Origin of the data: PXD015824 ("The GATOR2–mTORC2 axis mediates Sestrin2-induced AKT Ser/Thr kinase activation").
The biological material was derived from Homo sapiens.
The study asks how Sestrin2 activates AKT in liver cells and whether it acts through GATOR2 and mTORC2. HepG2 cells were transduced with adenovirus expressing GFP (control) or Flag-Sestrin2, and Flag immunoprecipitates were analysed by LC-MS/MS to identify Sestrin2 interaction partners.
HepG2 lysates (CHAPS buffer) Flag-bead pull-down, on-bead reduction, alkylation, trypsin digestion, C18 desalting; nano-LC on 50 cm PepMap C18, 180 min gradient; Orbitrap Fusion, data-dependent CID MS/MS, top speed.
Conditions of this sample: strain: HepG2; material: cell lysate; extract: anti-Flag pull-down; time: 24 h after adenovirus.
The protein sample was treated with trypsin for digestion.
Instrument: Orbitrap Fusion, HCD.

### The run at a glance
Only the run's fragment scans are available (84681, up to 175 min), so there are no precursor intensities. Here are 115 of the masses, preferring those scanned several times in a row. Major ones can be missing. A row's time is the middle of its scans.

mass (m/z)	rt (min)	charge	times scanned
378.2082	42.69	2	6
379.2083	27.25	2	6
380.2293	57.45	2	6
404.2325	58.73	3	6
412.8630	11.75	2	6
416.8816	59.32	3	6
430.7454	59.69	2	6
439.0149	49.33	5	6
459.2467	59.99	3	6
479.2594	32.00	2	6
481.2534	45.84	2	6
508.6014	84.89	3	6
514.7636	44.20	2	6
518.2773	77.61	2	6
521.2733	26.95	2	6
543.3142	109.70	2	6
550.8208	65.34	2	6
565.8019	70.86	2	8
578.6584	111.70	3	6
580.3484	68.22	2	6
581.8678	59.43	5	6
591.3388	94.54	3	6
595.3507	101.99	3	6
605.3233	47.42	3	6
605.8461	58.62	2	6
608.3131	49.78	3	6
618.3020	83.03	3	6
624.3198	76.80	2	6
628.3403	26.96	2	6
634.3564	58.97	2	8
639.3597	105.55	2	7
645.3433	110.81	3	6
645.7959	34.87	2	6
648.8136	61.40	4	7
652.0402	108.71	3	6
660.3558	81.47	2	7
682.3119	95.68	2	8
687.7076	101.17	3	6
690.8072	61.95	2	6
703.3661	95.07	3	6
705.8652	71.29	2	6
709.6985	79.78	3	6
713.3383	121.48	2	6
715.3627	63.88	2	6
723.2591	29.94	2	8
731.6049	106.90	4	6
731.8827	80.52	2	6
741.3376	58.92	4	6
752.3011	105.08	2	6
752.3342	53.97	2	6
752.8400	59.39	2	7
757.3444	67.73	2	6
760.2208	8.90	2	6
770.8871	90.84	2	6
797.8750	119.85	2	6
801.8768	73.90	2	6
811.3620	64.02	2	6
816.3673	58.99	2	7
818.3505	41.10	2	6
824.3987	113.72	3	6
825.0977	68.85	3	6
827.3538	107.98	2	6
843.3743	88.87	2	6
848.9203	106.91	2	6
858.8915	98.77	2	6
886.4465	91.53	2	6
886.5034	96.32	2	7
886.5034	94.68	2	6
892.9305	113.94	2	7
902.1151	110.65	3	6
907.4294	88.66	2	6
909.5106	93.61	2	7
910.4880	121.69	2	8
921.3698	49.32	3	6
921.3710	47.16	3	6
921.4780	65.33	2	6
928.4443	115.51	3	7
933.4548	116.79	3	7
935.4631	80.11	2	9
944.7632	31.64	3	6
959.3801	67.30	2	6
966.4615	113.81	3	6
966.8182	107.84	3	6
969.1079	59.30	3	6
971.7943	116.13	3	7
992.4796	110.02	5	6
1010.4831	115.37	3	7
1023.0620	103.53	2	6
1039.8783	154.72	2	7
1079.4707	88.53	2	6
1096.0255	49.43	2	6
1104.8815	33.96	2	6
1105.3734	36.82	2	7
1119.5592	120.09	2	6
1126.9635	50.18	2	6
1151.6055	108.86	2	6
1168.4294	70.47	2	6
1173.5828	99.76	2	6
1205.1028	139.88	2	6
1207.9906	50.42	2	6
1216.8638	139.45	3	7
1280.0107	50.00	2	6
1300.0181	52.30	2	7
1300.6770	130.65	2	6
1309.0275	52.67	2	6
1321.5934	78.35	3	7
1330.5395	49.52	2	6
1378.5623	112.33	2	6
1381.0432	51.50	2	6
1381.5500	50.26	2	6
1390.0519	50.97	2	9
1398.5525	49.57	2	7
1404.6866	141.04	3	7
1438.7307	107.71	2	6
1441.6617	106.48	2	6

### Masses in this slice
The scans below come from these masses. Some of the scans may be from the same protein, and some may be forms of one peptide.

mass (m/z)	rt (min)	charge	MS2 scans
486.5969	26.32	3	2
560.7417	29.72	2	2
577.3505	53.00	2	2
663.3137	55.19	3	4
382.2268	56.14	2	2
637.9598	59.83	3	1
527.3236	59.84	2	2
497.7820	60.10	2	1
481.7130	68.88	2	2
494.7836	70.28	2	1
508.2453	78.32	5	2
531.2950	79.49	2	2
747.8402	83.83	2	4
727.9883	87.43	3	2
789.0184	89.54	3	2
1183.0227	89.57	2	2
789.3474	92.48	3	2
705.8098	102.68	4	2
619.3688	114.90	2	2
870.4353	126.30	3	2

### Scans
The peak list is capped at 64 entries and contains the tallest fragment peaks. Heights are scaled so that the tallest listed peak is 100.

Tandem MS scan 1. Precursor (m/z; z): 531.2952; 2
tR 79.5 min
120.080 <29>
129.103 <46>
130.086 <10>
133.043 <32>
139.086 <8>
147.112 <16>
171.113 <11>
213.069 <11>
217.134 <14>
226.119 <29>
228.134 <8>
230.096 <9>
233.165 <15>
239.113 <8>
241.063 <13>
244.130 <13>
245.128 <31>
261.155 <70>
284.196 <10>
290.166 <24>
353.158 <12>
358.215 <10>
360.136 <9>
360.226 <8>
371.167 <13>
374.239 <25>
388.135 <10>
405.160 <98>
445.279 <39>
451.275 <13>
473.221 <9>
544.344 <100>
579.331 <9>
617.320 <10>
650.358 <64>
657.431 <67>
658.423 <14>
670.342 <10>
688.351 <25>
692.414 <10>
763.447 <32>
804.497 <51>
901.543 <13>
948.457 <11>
Ion assignments: 147.11 [y1 +K]; 261.16 [y2 +N]; 374.24 [y3 +L]; 445.28 [y4 +A]; 544.34 [y5 +V]; 657.43 [y6 +I]; 804.50 [y7 +F]; 901.54 [y8 +P]; 451.28 [y8++]; 405.16 [b3 +C[+57.0215]PF]; 617.32 [b5 +IV]; 688.35 [b6 +A]; 129.10 [y1-H2O]; 130.09 [y1-NH3]; 244.13 [y2-NH3]; 670.34 [b6-H2O]; 133.04 [a1]; 230.10 [a2]; 171.11 [VA internal]; 217.13 [PF-CO internal]; 228.13 [LN internal]; 245.13 [PF internal]; 284.20 [IVA internal]; 358.22 [PFI internal]; 360.23 [FIV internal]; 120.08 [imm F]
Assignment: C[+57.0215]PFIVALNK (confident)

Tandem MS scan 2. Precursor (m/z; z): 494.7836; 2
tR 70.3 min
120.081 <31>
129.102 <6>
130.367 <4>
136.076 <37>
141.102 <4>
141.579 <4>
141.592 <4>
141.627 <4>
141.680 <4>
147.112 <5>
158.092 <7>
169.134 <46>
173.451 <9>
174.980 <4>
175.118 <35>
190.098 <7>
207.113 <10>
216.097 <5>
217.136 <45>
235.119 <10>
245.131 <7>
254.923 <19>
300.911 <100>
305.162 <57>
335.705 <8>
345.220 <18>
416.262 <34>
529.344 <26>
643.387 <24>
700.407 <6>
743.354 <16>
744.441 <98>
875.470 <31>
Ion assignments: 175.12 [y1 +R]; 345.22 [y3 +LG]; 416.26 [y4 +A]; 529.34 [y5 +L]; 643.39 [y6 +N]; 744.44 [y7 +T]; 875.47 [y8 +M]; 245.13 [b2 +LM]; 158.09 [y1-NH3]; 217.14 [a2]; 216.10 [TN internal]
Assignment: LMTNLALGR (confident)

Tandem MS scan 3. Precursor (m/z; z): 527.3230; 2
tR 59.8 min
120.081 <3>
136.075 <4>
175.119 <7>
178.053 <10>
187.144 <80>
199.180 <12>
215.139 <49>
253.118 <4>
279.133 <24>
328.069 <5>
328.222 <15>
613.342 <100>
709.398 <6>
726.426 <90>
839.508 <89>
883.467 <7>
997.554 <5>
Ion assignments: 175.12 [y1 +R]; 613.34 [y5]; 726.43 [y6 +I]; 839.51 [y7 +L]; 215.14 [b2 +TL]; 328.22 [b3 +L]; 709.40 [y6-NH3]; 187.14 [a2]
Assignment: TLLISTLHR (leaning)

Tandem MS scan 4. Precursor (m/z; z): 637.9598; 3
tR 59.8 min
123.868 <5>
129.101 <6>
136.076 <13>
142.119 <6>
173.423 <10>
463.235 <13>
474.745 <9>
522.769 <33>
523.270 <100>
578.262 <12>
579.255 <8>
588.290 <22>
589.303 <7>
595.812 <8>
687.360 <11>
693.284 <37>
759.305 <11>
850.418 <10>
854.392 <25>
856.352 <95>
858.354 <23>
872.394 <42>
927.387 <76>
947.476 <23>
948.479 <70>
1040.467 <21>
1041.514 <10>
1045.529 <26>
Ion assignments: 463.24 [y4]; 578.26 [y5 +D]; 693.28 [y6 +D]; 856.35 [y7 +Y]; 927.39 [y8 +A]; 1040.47 [y9 +I]; 759.31 [b7]; 872.39 [b8 +I]; 129.10 [y1-H2O]; 854.39 [b8-H2O]; 136.08 [imm Y]
Assignment: EKEAEDGIIAYDDC[+57.0215]GVK (fairly confident)

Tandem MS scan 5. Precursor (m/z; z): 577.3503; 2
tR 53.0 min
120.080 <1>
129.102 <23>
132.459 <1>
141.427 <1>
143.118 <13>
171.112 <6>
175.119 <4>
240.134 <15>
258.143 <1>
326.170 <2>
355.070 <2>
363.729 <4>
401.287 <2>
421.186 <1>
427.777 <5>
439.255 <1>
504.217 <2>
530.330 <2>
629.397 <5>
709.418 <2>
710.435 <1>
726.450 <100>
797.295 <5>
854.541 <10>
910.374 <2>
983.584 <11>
Ion assignments: 175.12 [y1 +R]; 401.29 [y3 +II]; 530.33 [y4 +E]; 629.40 [y5 +V]; 726.45 [y6 +P]; 363.73 [y6++]; 854.54 [y7 +K]; 427.78 [y7++]; 983.58 [y8 +E]; 171.11 [b2 +GL]; 709.42 [y6-NH3]; 143.12 [a2]; 240.13 [EK-H2O internal]; 258.14 [EK internal]; 326.17 [PVE internal]; 439.26 [PVEI internal]
Assignment: GLEKPVEIIR (confident)

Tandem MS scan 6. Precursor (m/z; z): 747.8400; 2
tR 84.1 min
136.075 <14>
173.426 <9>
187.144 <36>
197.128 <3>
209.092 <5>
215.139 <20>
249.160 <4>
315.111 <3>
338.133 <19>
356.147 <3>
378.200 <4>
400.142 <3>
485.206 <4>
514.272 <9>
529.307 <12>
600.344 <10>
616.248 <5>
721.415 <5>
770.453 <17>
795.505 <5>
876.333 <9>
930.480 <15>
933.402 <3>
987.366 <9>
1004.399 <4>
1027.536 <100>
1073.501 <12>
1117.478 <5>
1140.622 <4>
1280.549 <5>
Ion assignments: 485.21 [y4]; 616.25 [y5 +M]; 876.33 [y7 +EM]; 1004.40 [y8 +Q]; 1117.48 [y9 +L]; 1280.55 [y10 +Y]; 215.14 [b2 +TI]; 378.20 [b3 +Y]; 987.37 [y8-NH3]; 197.13 [b2-H2O]; 187.14 [a2]; 136.08 [imm Y]
Assignment: TIYLQEMMHSNQ (confident)

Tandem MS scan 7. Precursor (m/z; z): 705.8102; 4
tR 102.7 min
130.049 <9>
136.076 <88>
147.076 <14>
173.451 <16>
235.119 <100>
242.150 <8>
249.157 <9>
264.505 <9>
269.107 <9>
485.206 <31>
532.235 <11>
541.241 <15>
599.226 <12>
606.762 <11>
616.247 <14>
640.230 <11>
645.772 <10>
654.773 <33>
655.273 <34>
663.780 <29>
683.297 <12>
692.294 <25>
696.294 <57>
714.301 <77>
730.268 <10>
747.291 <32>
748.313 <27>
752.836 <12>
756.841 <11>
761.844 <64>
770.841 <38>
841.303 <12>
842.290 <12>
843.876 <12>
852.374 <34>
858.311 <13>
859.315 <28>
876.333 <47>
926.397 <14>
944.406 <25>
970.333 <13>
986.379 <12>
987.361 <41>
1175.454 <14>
Relative to scan 6, the neutral mass is about 1325.55 Da heavier. Shared peaks include scan 6's y4, y5 and y7.
Ion assignments: 147.08 [y1 +Q]; 485.21 [y4 +HSN]; 616.25 [y5 +M]; 747.29 [y6 +M]; 876.33 [y7 +E]; 235.12 [b2 +HP]; 944.41 [b8]; 541.24 [b9++ +H]; 606.76 [b10++ +M]; 663.78 [b11++ +N]; 714.30 [b12++ +T]; 770.84 [b13++ +I]; 852.37 [b14++ +Y]; 130.05 [y1-NH3]; 599.23 [y5-NH3]; 730.27 [y6-NH3]; 858.31 [y7-H2O]; 859.32 [y7-NH3]; 986.38 [y8-H2O]; 987.36 [y8-NH3]; 692.29 [b6-H2O]; 926.40 [b8-H2O]; 532.24 [b9-H2O++]; 654.77 [b11-H2O++]; 655.27 [b11-NH3++]; 761.84 [b13-H2O++]; 242.15 [LQ internal]; 269.11 [HM internal]; 136.08 [imm Y]
Assignment: HPSWMAAYHMNTIYLQEMMHSNQ (confident)

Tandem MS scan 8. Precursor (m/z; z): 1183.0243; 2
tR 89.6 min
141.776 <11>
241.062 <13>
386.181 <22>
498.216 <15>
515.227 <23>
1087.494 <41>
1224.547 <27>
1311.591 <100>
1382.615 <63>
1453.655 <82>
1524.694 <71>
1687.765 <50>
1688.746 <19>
Ion assignments: 1087.49 [y8]; 1224.55 [y9 +H]; 1311.59 [y10 +S]; 1382.62 [y11 +A]; 1453.66 [y12 +A]; 1524.69 [y13 +A]; 1687.77 [y14 +Y]; 386.18 [b3 +AWQ]; 515.23 [b4 +E]
Assignment: AWQEYYAAASHSYYWNAQR (confident)

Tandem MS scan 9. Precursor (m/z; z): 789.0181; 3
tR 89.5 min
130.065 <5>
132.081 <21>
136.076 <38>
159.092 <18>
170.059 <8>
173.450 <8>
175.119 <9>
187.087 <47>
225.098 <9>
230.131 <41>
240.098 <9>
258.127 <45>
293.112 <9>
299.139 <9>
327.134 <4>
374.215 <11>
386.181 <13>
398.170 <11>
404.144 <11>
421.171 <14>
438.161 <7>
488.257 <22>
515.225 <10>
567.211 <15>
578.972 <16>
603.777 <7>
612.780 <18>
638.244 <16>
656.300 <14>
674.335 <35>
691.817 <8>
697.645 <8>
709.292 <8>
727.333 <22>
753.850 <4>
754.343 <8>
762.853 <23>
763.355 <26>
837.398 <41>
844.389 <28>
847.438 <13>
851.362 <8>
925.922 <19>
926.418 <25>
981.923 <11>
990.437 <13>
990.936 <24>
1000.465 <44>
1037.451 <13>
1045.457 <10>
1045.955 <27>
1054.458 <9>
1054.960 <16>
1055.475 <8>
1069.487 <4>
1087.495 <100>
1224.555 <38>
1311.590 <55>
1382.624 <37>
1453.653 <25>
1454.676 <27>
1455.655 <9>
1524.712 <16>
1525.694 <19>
Same neutral mass as scan 8, in a different charge state and at about the same time. Shared peaks include scan 8's b3, b4, y8, y9, y10, y11, y12 and y13.
Ion assignments: 175.12 [y1 +R]; 374.22 [y3 +AQ]; 488.26 [y4 +N]; 674.34 [y5 +W]; 837.40 [y6 +Y]; 1000.47 [y7 +Y]; 1087.50 [y8 +S]; 1224.56 [y9 +H]; 612.78 [y9++]; 1311.59 [y10 +S]; 656.30 [y10++]; 1382.62 [y11 +A]; 691.82 [y11++]; 1453.65 [y12 +A]; 727.33 [y12++]; 1524.71 [y13 +A]; 762.85 [y13++]; 844.39 [y14++ +Y]; 925.92 [y15++ +Y]; 990.44 [y16++ +E]; 258.13 [b2 +AW]; 386.18 [b3 +Q]; 515.23 [b4 +E]; 1054.46 [b9]; 1069.49 [y8-H2O]; 603.78 [y9-H2O++]; 753.85 [y13-H2O++]; 754.34 [y13-NH3++]; 981.92 [y16-NH3++]; 1045.46 [y17-H2O++]; 1045.96 [y17-NH3++]; 230.13 [a2]; 225.10 [SH internal]; 293.11 [EY internal]; 299.14 [YY-CO internal]; 327.13 [YY internal]; 398.17 [YYA internal]; 421.17 [QEY internal]; 136.08 [imm Y]; 159.09 [imm W]; 763.36 [y13++ isotope]; 926.42 [y15++ isotope]; 990.94 [y16++ isotope]
Assignment: AWQEYYAAASHSYYWNAQR (confident)

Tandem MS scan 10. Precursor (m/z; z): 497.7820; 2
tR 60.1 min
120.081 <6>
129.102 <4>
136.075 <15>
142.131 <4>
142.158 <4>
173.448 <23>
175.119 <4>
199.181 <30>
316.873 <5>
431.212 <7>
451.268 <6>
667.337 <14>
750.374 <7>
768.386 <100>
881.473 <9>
Ion assignments: 175.12 [y1 +R]; 451.27 [y3 +LY]; 667.34 [y5 +SE]; 768.39 [y6 +T]; 881.47 [y7 +I]; 750.37 [y6-H2O]; 199.18 [a2]; 431.21 [ITSE internal]; 136.08 [imm Y]
Assignment: IITSELYR (confident)

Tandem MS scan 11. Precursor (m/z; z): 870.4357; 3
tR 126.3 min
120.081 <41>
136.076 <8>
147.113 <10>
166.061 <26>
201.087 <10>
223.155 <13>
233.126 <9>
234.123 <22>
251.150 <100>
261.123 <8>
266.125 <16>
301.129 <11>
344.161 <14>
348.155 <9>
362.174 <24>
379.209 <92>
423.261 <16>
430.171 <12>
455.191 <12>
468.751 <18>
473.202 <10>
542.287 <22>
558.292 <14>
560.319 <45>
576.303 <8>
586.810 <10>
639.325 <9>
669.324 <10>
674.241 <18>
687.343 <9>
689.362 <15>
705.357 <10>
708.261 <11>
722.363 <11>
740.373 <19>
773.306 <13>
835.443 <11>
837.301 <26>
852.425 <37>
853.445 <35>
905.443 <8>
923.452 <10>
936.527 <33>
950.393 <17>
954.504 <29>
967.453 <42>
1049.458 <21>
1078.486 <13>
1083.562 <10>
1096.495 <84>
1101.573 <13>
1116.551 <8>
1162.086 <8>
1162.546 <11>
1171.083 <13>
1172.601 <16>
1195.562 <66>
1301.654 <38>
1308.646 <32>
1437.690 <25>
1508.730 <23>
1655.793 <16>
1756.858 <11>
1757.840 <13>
Ion assignments: 147.11 [y1 +K]; 423.26 [y3 +YI]; 560.32 [y4 +H]; 689.36 [y5 +E]; 852.43 [y6 +Y]; 967.45 [y7 +D]; 1096.50 [y8 +E]; 1195.56 [y9 +V]; 1308.65 [y10 +L]; 1437.69 [y11 +E]; 1508.73 [y12 +A]; 1655.79 [y13 +F]; 1756.86 [y14 +T]; 251.15 [b2 +IH]; 379.21 [b3 +Q]; 639.33 [b5 +PY]; 740.37 [b6 +T]; 954.50 [b8 +LT]; 1101.57 [b9 +F]; 1172.60 [b10 +A]; 586.81 [b10++]; 1301.65 [b11 +E]; 1078.49 [y8-H2O]; 1171.08 [y19-H2O++]; 722.36 [b6-H2O]; 362.17 [b6-NH3++]; 835.44 [b7-H2O]; 468.75 [b8-H2O++]; 1083.56 [b9-H2O]; 542.29 [b9-H2O++]; 223.16 [a2]; 201.09 [AE internal]; 261.12 [PY internal]; 266.13 [HQ internal]; 301.13 [HY internal]; 348.16 [FAE internal]; 430.17 [YEH internal]; 576.30 [PYTLT internal]; 120.08 [imm F]; 136.08 [imm Y]
Assignment: IHQPYTLTFAELVEDYEHYIK (confident)

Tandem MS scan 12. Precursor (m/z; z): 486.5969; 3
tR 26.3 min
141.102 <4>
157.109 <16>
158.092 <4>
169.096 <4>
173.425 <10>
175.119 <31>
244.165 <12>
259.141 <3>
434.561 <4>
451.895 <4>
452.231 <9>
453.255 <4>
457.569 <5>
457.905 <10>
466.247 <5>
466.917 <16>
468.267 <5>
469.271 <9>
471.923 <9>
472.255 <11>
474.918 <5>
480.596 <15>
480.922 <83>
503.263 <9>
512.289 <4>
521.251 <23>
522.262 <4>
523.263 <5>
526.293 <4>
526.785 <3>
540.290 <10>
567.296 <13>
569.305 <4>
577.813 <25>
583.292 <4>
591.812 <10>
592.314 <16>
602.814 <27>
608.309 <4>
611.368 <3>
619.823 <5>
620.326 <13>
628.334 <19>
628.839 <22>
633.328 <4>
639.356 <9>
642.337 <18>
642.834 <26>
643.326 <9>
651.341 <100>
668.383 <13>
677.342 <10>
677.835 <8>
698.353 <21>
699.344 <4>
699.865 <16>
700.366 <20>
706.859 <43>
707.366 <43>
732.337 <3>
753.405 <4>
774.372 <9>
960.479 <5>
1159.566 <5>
Ion assignments: 175.12 [y1 +R]; 521.25 [y5]; 503.26 [y9++]; 567.30 [y10++ +Q]; 602.81 [y11++ +A]; 651.34 [y12++ +P]; 434.56 [y12+++]; 453.26 [b4]; 540.29 [b5 +S]; 639.36 [b6 +V]; 753.41 [b7 +N]; 469.27 [b8++ +R[+28.0313]]; 526.29 [b10++ +GG]; 591.81 [b11++ +M]; 642.34 [b12++ +T]; 157.11 [y1-H2O]; 158.09 [y1-NH3]; 259.14 [y2-NH3]; 642.83 [y12-NH3++]; 523.26 [b5-NH3]; 583.29 [b11-NH3++]; 633.33 [b12-H2O++]; 480.60 [p-H2O+++]; 480.92 [p-NH3+++]; 141.10 [PA-CO internal]; 169.10 [PA internal]
Assignment: RPAQSVNR[+28.0313]GGMTR (fairly confident)

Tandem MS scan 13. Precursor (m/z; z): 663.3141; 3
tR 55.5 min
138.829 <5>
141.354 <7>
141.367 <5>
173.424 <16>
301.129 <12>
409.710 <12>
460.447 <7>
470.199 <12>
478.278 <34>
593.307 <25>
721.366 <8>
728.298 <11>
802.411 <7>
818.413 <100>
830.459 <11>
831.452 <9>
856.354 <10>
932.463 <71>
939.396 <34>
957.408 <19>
Ion assignments: 478.28 [y4]; 593.31 [y5 +N[+0.9840]]; 721.37 [y6 +Q]; 818.41 [y7 +P]; 409.71 [y7++]; 932.46 [y8 +N]; 301.13 [b2 +HY]; 728.30 [b7]; 856.35 [b8 +Q]; 957.41 [b9 +T]; 939.40 [b9-H2O]; 470.20 [b9-H2O++]
Assignment: HYTGPGDQTVNPQN[+0.9840]GFVR (confident)

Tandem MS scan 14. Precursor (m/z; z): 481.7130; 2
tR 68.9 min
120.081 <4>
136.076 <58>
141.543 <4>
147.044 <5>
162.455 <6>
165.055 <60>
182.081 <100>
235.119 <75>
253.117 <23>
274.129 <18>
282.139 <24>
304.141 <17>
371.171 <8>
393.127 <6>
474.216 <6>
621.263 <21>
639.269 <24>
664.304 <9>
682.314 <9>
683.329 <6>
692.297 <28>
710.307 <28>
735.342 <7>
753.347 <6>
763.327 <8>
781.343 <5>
Ion assignments: 182.08 [y1 +Y]; 253.12 [y2 +A]; 235.12 [b2 +HP]; 639.27 [b5 +SWM]; 710.31 [b6 +A]; 781.34 [b7 +A]; 304.14 [b3-H2O]; 621.26 [b5-H2O]; 692.30 [b6-H2O]; 763.33 [b7-H2O]; 682.31 [a6]; 753.35 [a7]; 371.17 [PSW internal]; 136.08 [imm Y]
Assignment: HPSWMAAY (confident)

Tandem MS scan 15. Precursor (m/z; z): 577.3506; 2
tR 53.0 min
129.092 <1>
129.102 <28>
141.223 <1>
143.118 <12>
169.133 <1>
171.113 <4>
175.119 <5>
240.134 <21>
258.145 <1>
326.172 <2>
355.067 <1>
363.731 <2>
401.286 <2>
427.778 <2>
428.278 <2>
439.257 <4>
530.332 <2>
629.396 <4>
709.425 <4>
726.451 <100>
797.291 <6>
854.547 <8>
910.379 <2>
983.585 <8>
Same precursor as scan 5 and at about the same time. Shared peaks include scan 5's y3, y4, y5, y6, y6++, y7, y7++ and y8.
Ion assignments: 175.12 [y1 +R]; 401.29 [y3 +II]; 530.33 [y4 +E]; 629.40 [y5 +V]; 726.45 [y6 +P]; 363.73 [y6++]; 854.55 [y7 +K]; 427.78 [y7++]; 983.59 [y8 +E]; 171.11 [b2 +GL]; 709.43 [y6-NH3]; 143.12 [a2]; 240.13 [EK-H2O internal]; 258.15 [EK internal]; 326.17 [PVE internal]; 439.26 [PVEI internal]; 428.28 [y7++ isotope]
Assignment: GLEKPVEIIR (confident)

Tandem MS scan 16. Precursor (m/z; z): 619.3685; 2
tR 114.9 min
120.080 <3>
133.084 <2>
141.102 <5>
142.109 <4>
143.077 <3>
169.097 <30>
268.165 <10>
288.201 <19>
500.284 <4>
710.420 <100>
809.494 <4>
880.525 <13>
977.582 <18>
Ion assignments: 288.20 [y2 +IR]; 500.28 [y4 +PD]; 710.42 [y6 +PL]; 809.49 [y7 +V]; 880.53 [y8 +A]; 977.58 [y9 +P]; 141.10 [PA-CO internal]; 169.10 [PA internal]; 268.17 [PAV internal]; 120.08 [imm F]
Assignment: LFPAVPLPDIR (confident)

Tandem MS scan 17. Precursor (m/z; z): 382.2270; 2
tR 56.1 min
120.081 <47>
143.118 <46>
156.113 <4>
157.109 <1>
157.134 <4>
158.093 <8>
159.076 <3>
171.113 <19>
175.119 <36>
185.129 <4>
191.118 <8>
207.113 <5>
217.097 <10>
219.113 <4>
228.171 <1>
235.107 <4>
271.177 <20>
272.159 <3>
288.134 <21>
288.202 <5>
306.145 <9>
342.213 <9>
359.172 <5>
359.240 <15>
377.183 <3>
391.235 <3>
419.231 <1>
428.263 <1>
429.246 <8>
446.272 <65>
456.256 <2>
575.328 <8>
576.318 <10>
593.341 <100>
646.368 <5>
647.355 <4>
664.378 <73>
Ion assignments: 175.12 [y1 +R]; 288.20 [y2 +I]; 359.24 [y3 +A]; 446.27 [y4 +S]; 593.34 [y5 +F]; 664.38 [y6 +A]; 171.11 [b2 +VA]; 157.11 [y1-H2O]; 158.09 [y1-NH3]; 271.18 [y2-NH3]; 342.21 [y3-NH3]; 428.26 [y4-H2O]; 429.25 [y4-NH3]; 575.33 [y5-H2O]; 576.32 [y5-NH3]; 646.37 [y6-H2O]; 647.36 [y6-NH3]; 143.12 [a2]; 157.13 [AI-CO internal]; 159.08 [SA internal]; 185.13 [AI internal]; 191.12 [AF-CO internal]; 207.11 [FS-CO internal]; 217.10 [FS-H2O internal]; 219.11 [AF internal]; 235.11 [FS internal]; 272.16 [SAI internal]; 288.13 [AFS-H2O internal]; 306.15 [AFS internal]; 377.18 [AFSA internal]; 419.23 [FSAI internal]; 120.08 [imm F]
Assignment: VAFSAIR (confident)

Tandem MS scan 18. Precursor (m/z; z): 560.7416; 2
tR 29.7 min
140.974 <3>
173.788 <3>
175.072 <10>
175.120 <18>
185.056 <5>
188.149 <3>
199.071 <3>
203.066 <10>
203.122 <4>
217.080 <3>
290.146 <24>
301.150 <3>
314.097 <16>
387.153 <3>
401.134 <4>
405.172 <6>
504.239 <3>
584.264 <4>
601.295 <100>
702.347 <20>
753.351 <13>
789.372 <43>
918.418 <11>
Ion assignments: 175.12 [y1 +R]; 290.15 [y2 +D]; 405.17 [y3 +D]; 504.24 [y4 +V]; 601.30 [y5 +P]; 301.15 [y5++]; 702.35 [y6 +T]; 789.37 [y7 +S]; 918.42 [y8 +E]; 203.07 [b2 +DS]; 584.26 [y5-NH3]; 185.06 [b2-H2O]; 314.10 [b3-H2O]; 401.13 [b4-H2O]; 175.07 [a2]; 199.07 [SE-H2O internal]; 217.08 [SE internal]
Assignment: DSESTPVDDR (confident)

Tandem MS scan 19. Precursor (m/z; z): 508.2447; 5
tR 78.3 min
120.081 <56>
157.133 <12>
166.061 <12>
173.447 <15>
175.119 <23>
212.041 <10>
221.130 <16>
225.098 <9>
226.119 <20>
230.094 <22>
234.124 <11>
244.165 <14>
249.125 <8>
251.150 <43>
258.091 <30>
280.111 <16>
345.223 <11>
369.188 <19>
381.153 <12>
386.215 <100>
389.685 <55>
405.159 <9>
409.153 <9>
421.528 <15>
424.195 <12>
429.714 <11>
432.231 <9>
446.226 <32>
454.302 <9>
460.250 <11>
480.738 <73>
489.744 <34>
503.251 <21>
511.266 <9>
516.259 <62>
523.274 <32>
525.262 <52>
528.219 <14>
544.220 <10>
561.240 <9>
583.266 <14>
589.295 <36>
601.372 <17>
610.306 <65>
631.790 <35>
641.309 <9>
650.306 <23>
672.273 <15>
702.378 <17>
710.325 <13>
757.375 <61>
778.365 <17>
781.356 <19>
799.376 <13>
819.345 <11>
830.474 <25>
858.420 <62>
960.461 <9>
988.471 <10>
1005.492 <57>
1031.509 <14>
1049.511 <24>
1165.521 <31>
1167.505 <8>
Ion assignments: no ion series assigned
Assignment: no peptide assigned

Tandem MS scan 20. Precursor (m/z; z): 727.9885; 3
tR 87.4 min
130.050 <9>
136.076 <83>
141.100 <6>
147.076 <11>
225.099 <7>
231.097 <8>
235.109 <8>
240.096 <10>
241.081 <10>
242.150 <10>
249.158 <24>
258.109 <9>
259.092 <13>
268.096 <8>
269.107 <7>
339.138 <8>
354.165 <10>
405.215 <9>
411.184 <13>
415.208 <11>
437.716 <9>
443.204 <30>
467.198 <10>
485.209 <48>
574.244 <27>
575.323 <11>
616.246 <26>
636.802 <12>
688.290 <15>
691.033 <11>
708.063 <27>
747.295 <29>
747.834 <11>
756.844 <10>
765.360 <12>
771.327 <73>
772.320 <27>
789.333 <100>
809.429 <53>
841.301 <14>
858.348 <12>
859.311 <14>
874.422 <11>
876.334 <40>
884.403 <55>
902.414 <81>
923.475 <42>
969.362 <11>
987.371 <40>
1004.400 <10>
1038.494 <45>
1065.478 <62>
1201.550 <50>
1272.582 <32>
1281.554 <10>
Against scan 7, the neutral mass is about 638.27 Da lighter. The peaks in common include scan 7's y1, y4, y5, y6 and y7.
Ion assignments: 147.08 [y1 +Q]; 485.21 [y4 +HSN]; 616.25 [y5 +M]; 747.30 [y6 +M]; 876.33 [y7 +E]; 1004.40 [y8 +Q]; 747.83 [y12++]; 443.20 [b4]; 574.24 [b5 +M]; 688.29 [b6 +N]; 789.33 [b7 +T]; 902.41 [b8 +I]; 1065.48 [b9 +Y]; 130.05 [y1-NH3]; 467.20 [y4-H2O]; 859.31 [y7-NH3]; 987.37 [y8-NH3]; 771.33 [b7-H2O]; 772.32 [b7-NH3]; 884.40 [b8-H2O]; 415.21 [a4]; 874.42 [a8]; 225.10 [HS internal]; 235.11 [AY internal]; 240.10 [QE-H2O internal]; 242.15 [LQ internal]; 258.11 [QE internal]; 269.11 [HM internal]; 339.14 [HSN internal]; 405.22 [YLQ internal]; 136.08 [imm Y]
Assignment: AAYHMNTIYLQEMMHSNQ (confident)

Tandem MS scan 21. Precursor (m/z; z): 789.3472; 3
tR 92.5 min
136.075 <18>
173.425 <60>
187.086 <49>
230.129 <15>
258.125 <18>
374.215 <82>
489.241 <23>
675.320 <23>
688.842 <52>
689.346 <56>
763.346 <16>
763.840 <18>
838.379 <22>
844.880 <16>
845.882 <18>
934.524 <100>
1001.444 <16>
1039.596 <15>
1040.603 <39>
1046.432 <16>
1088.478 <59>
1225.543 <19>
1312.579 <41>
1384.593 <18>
Against scan 8, the neutral mass is about 0.99 Da heavier. Moved by the same mass: that scan's y8 to 1088.48, y9 to 1225.54, y10 to 1312.58.
Ion assignments: 374.22 [y3 +AQR]; 489.24 [y4 +N[+0.9840]]; 675.32 [y5 +W]; 838.38 [y6 +Y]; 1001.44 [y7 +Y]; 1088.48 [y8 +S]; 1225.54 [y9 +H]; 1312.58 [y10 +S]; 763.35 [y13++ +AAA]; 844.88 [y14++ +Y]; 258.13 [b2 +AW]; 1046.43 [y17-NH3++]; 230.13 [a2]; 136.08 [imm Y]
Assignment: AWQEYYAAASHSYYWN[+0.9840]AQR (confident)

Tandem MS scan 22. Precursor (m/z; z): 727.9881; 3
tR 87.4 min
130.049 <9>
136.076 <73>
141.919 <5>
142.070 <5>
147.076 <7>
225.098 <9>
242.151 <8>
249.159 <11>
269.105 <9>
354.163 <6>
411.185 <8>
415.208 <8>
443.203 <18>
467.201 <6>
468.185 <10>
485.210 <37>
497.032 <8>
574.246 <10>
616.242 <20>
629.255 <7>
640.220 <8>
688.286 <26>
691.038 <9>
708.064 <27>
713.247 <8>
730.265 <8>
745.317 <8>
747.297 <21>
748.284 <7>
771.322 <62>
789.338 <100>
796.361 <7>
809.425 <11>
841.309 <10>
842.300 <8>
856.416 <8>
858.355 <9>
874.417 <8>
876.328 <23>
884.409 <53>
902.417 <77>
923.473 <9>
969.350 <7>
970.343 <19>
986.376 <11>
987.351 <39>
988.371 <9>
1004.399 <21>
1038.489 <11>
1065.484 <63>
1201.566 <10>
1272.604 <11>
Same precursor as scan 20 and at about the same time. Recurring here: scan 20's b8, b9, y1, y4, y5, y6, y7 and y8.
Ion assignments: 147.08 [y1 +Q]; 485.21 [y4 +HSN]; 616.24 [y5 +M]; 747.30 [y6 +M]; 876.33 [y7 +E]; 1004.40 [y8 +Q]; 443.20 [b4]; 574.25 [b5 +M]; 688.29 [b6 +N]; 789.34 [b7 +T]; 902.42 [b8 +I]; 1065.48 [b9 +Y]; 130.05 [y1-NH3]; 467.20 [y4-H2O]; 468.19 [y4-NH3]; 730.27 [y6-NH3]; 986.38 [y8-H2O]; 987.35 [y8-NH3]; 796.36 [y13-NH3++]; 771.32 [b7-H2O]; 884.41 [b8-H2O]; 415.21 [a4]; 874.42 [a8]; 225.10 [HS internal]; 242.15 [LQ internal]; 269.11 [HM internal]; 136.08 [imm Y]
Assignment: AAYHMNTIYLQEMMHSNQ (confident)

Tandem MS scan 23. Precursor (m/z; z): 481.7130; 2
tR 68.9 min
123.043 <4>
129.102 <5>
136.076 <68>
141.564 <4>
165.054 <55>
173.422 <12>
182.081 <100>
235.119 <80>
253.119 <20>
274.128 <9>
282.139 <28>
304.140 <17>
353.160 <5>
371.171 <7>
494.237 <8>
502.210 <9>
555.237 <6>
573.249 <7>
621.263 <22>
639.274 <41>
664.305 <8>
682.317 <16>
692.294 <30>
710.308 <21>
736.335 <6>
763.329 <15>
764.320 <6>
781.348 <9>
Same precursor as scan 14 and at about the same time. The peaks in common include scan 14's b2, b5, b6, b7, y1 and y2.
Ion assignments: 182.08 [y1 +Y]; 253.12 [y2 +A]; 235.12 [b2 +HP]; 639.27 [b5 +SWM]; 710.31 [b6 +A]; 781.35 [b7 +A]; 304.14 [b3-H2O]; 621.26 [b5-H2O]; 692.29 [b6-H2O]; 763.33 [b7-H2O]; 682.32 [a6]; 353.16 [PSW-H2O internal]; 371.17 [PSW internal]; 502.21 [PSWM internal]; 573.25 [PSWMA internal]; 136.08 [imm Y]
Assignment: HPSWMAAY (confident)

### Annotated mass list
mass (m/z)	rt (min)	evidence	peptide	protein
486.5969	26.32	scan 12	RPAQSVNR[+28.0313]GGMTR	ALYREF
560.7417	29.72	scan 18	DSESTPVDDR	DDX20
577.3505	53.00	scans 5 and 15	GLEKPVEIIR	DDX20
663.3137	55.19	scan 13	HYTGPGDQTVNPQN[+0.9840]GFVR	DDX20
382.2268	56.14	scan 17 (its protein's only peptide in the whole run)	VAFSAIR	CBLN1 (rests on one peptide)
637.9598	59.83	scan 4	EKEAEDGIIAYDDC[+57.0215]GVK	CSDE1
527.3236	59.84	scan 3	TLLISTLHR (uncertain)	-
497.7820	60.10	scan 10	IITSELYR	EIF2B5
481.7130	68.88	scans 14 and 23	HPSWMAAY	DDX20
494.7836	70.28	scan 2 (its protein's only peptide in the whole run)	LMTNLALGR	CTU2 (rests on one peptide)
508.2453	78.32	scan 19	unassigned	-
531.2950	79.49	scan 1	C[+57.0215]PFIVALNK	EIF5B
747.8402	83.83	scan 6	TIYLQEMMHSNQ	DDX20
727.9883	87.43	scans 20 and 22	AAYHMNTIYLQEMMHSNQ	DDX20
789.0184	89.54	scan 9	AWQEYYAAASHSYYWNAQR	DDX20
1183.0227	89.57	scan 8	AWQEYYAAASHSYYWNAQR	DDX20
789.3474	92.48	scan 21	AWQEYYAAASHSYYWN[+0.9840]AQR	DDX20
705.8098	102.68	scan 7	HPSWMAAYHMNTIYLQEMMHSNQ	DDX20
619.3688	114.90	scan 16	LFPAVPLPDIR	MARF1
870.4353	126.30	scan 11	IHQPYTLTFAELVEDYEHYIK	DDX20

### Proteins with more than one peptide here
- Scans 5, 6, 7, 8, 9, 11, 13, 14, 15, 18, 20, 21, 22 and 23: 9 peptides of Probable ATP-dependent RNA helicase DDX20 (DDX20, Q9UHI6). These scans cover residues 583-603, 605-632, 684-693 and 783-824 of its 824 residues.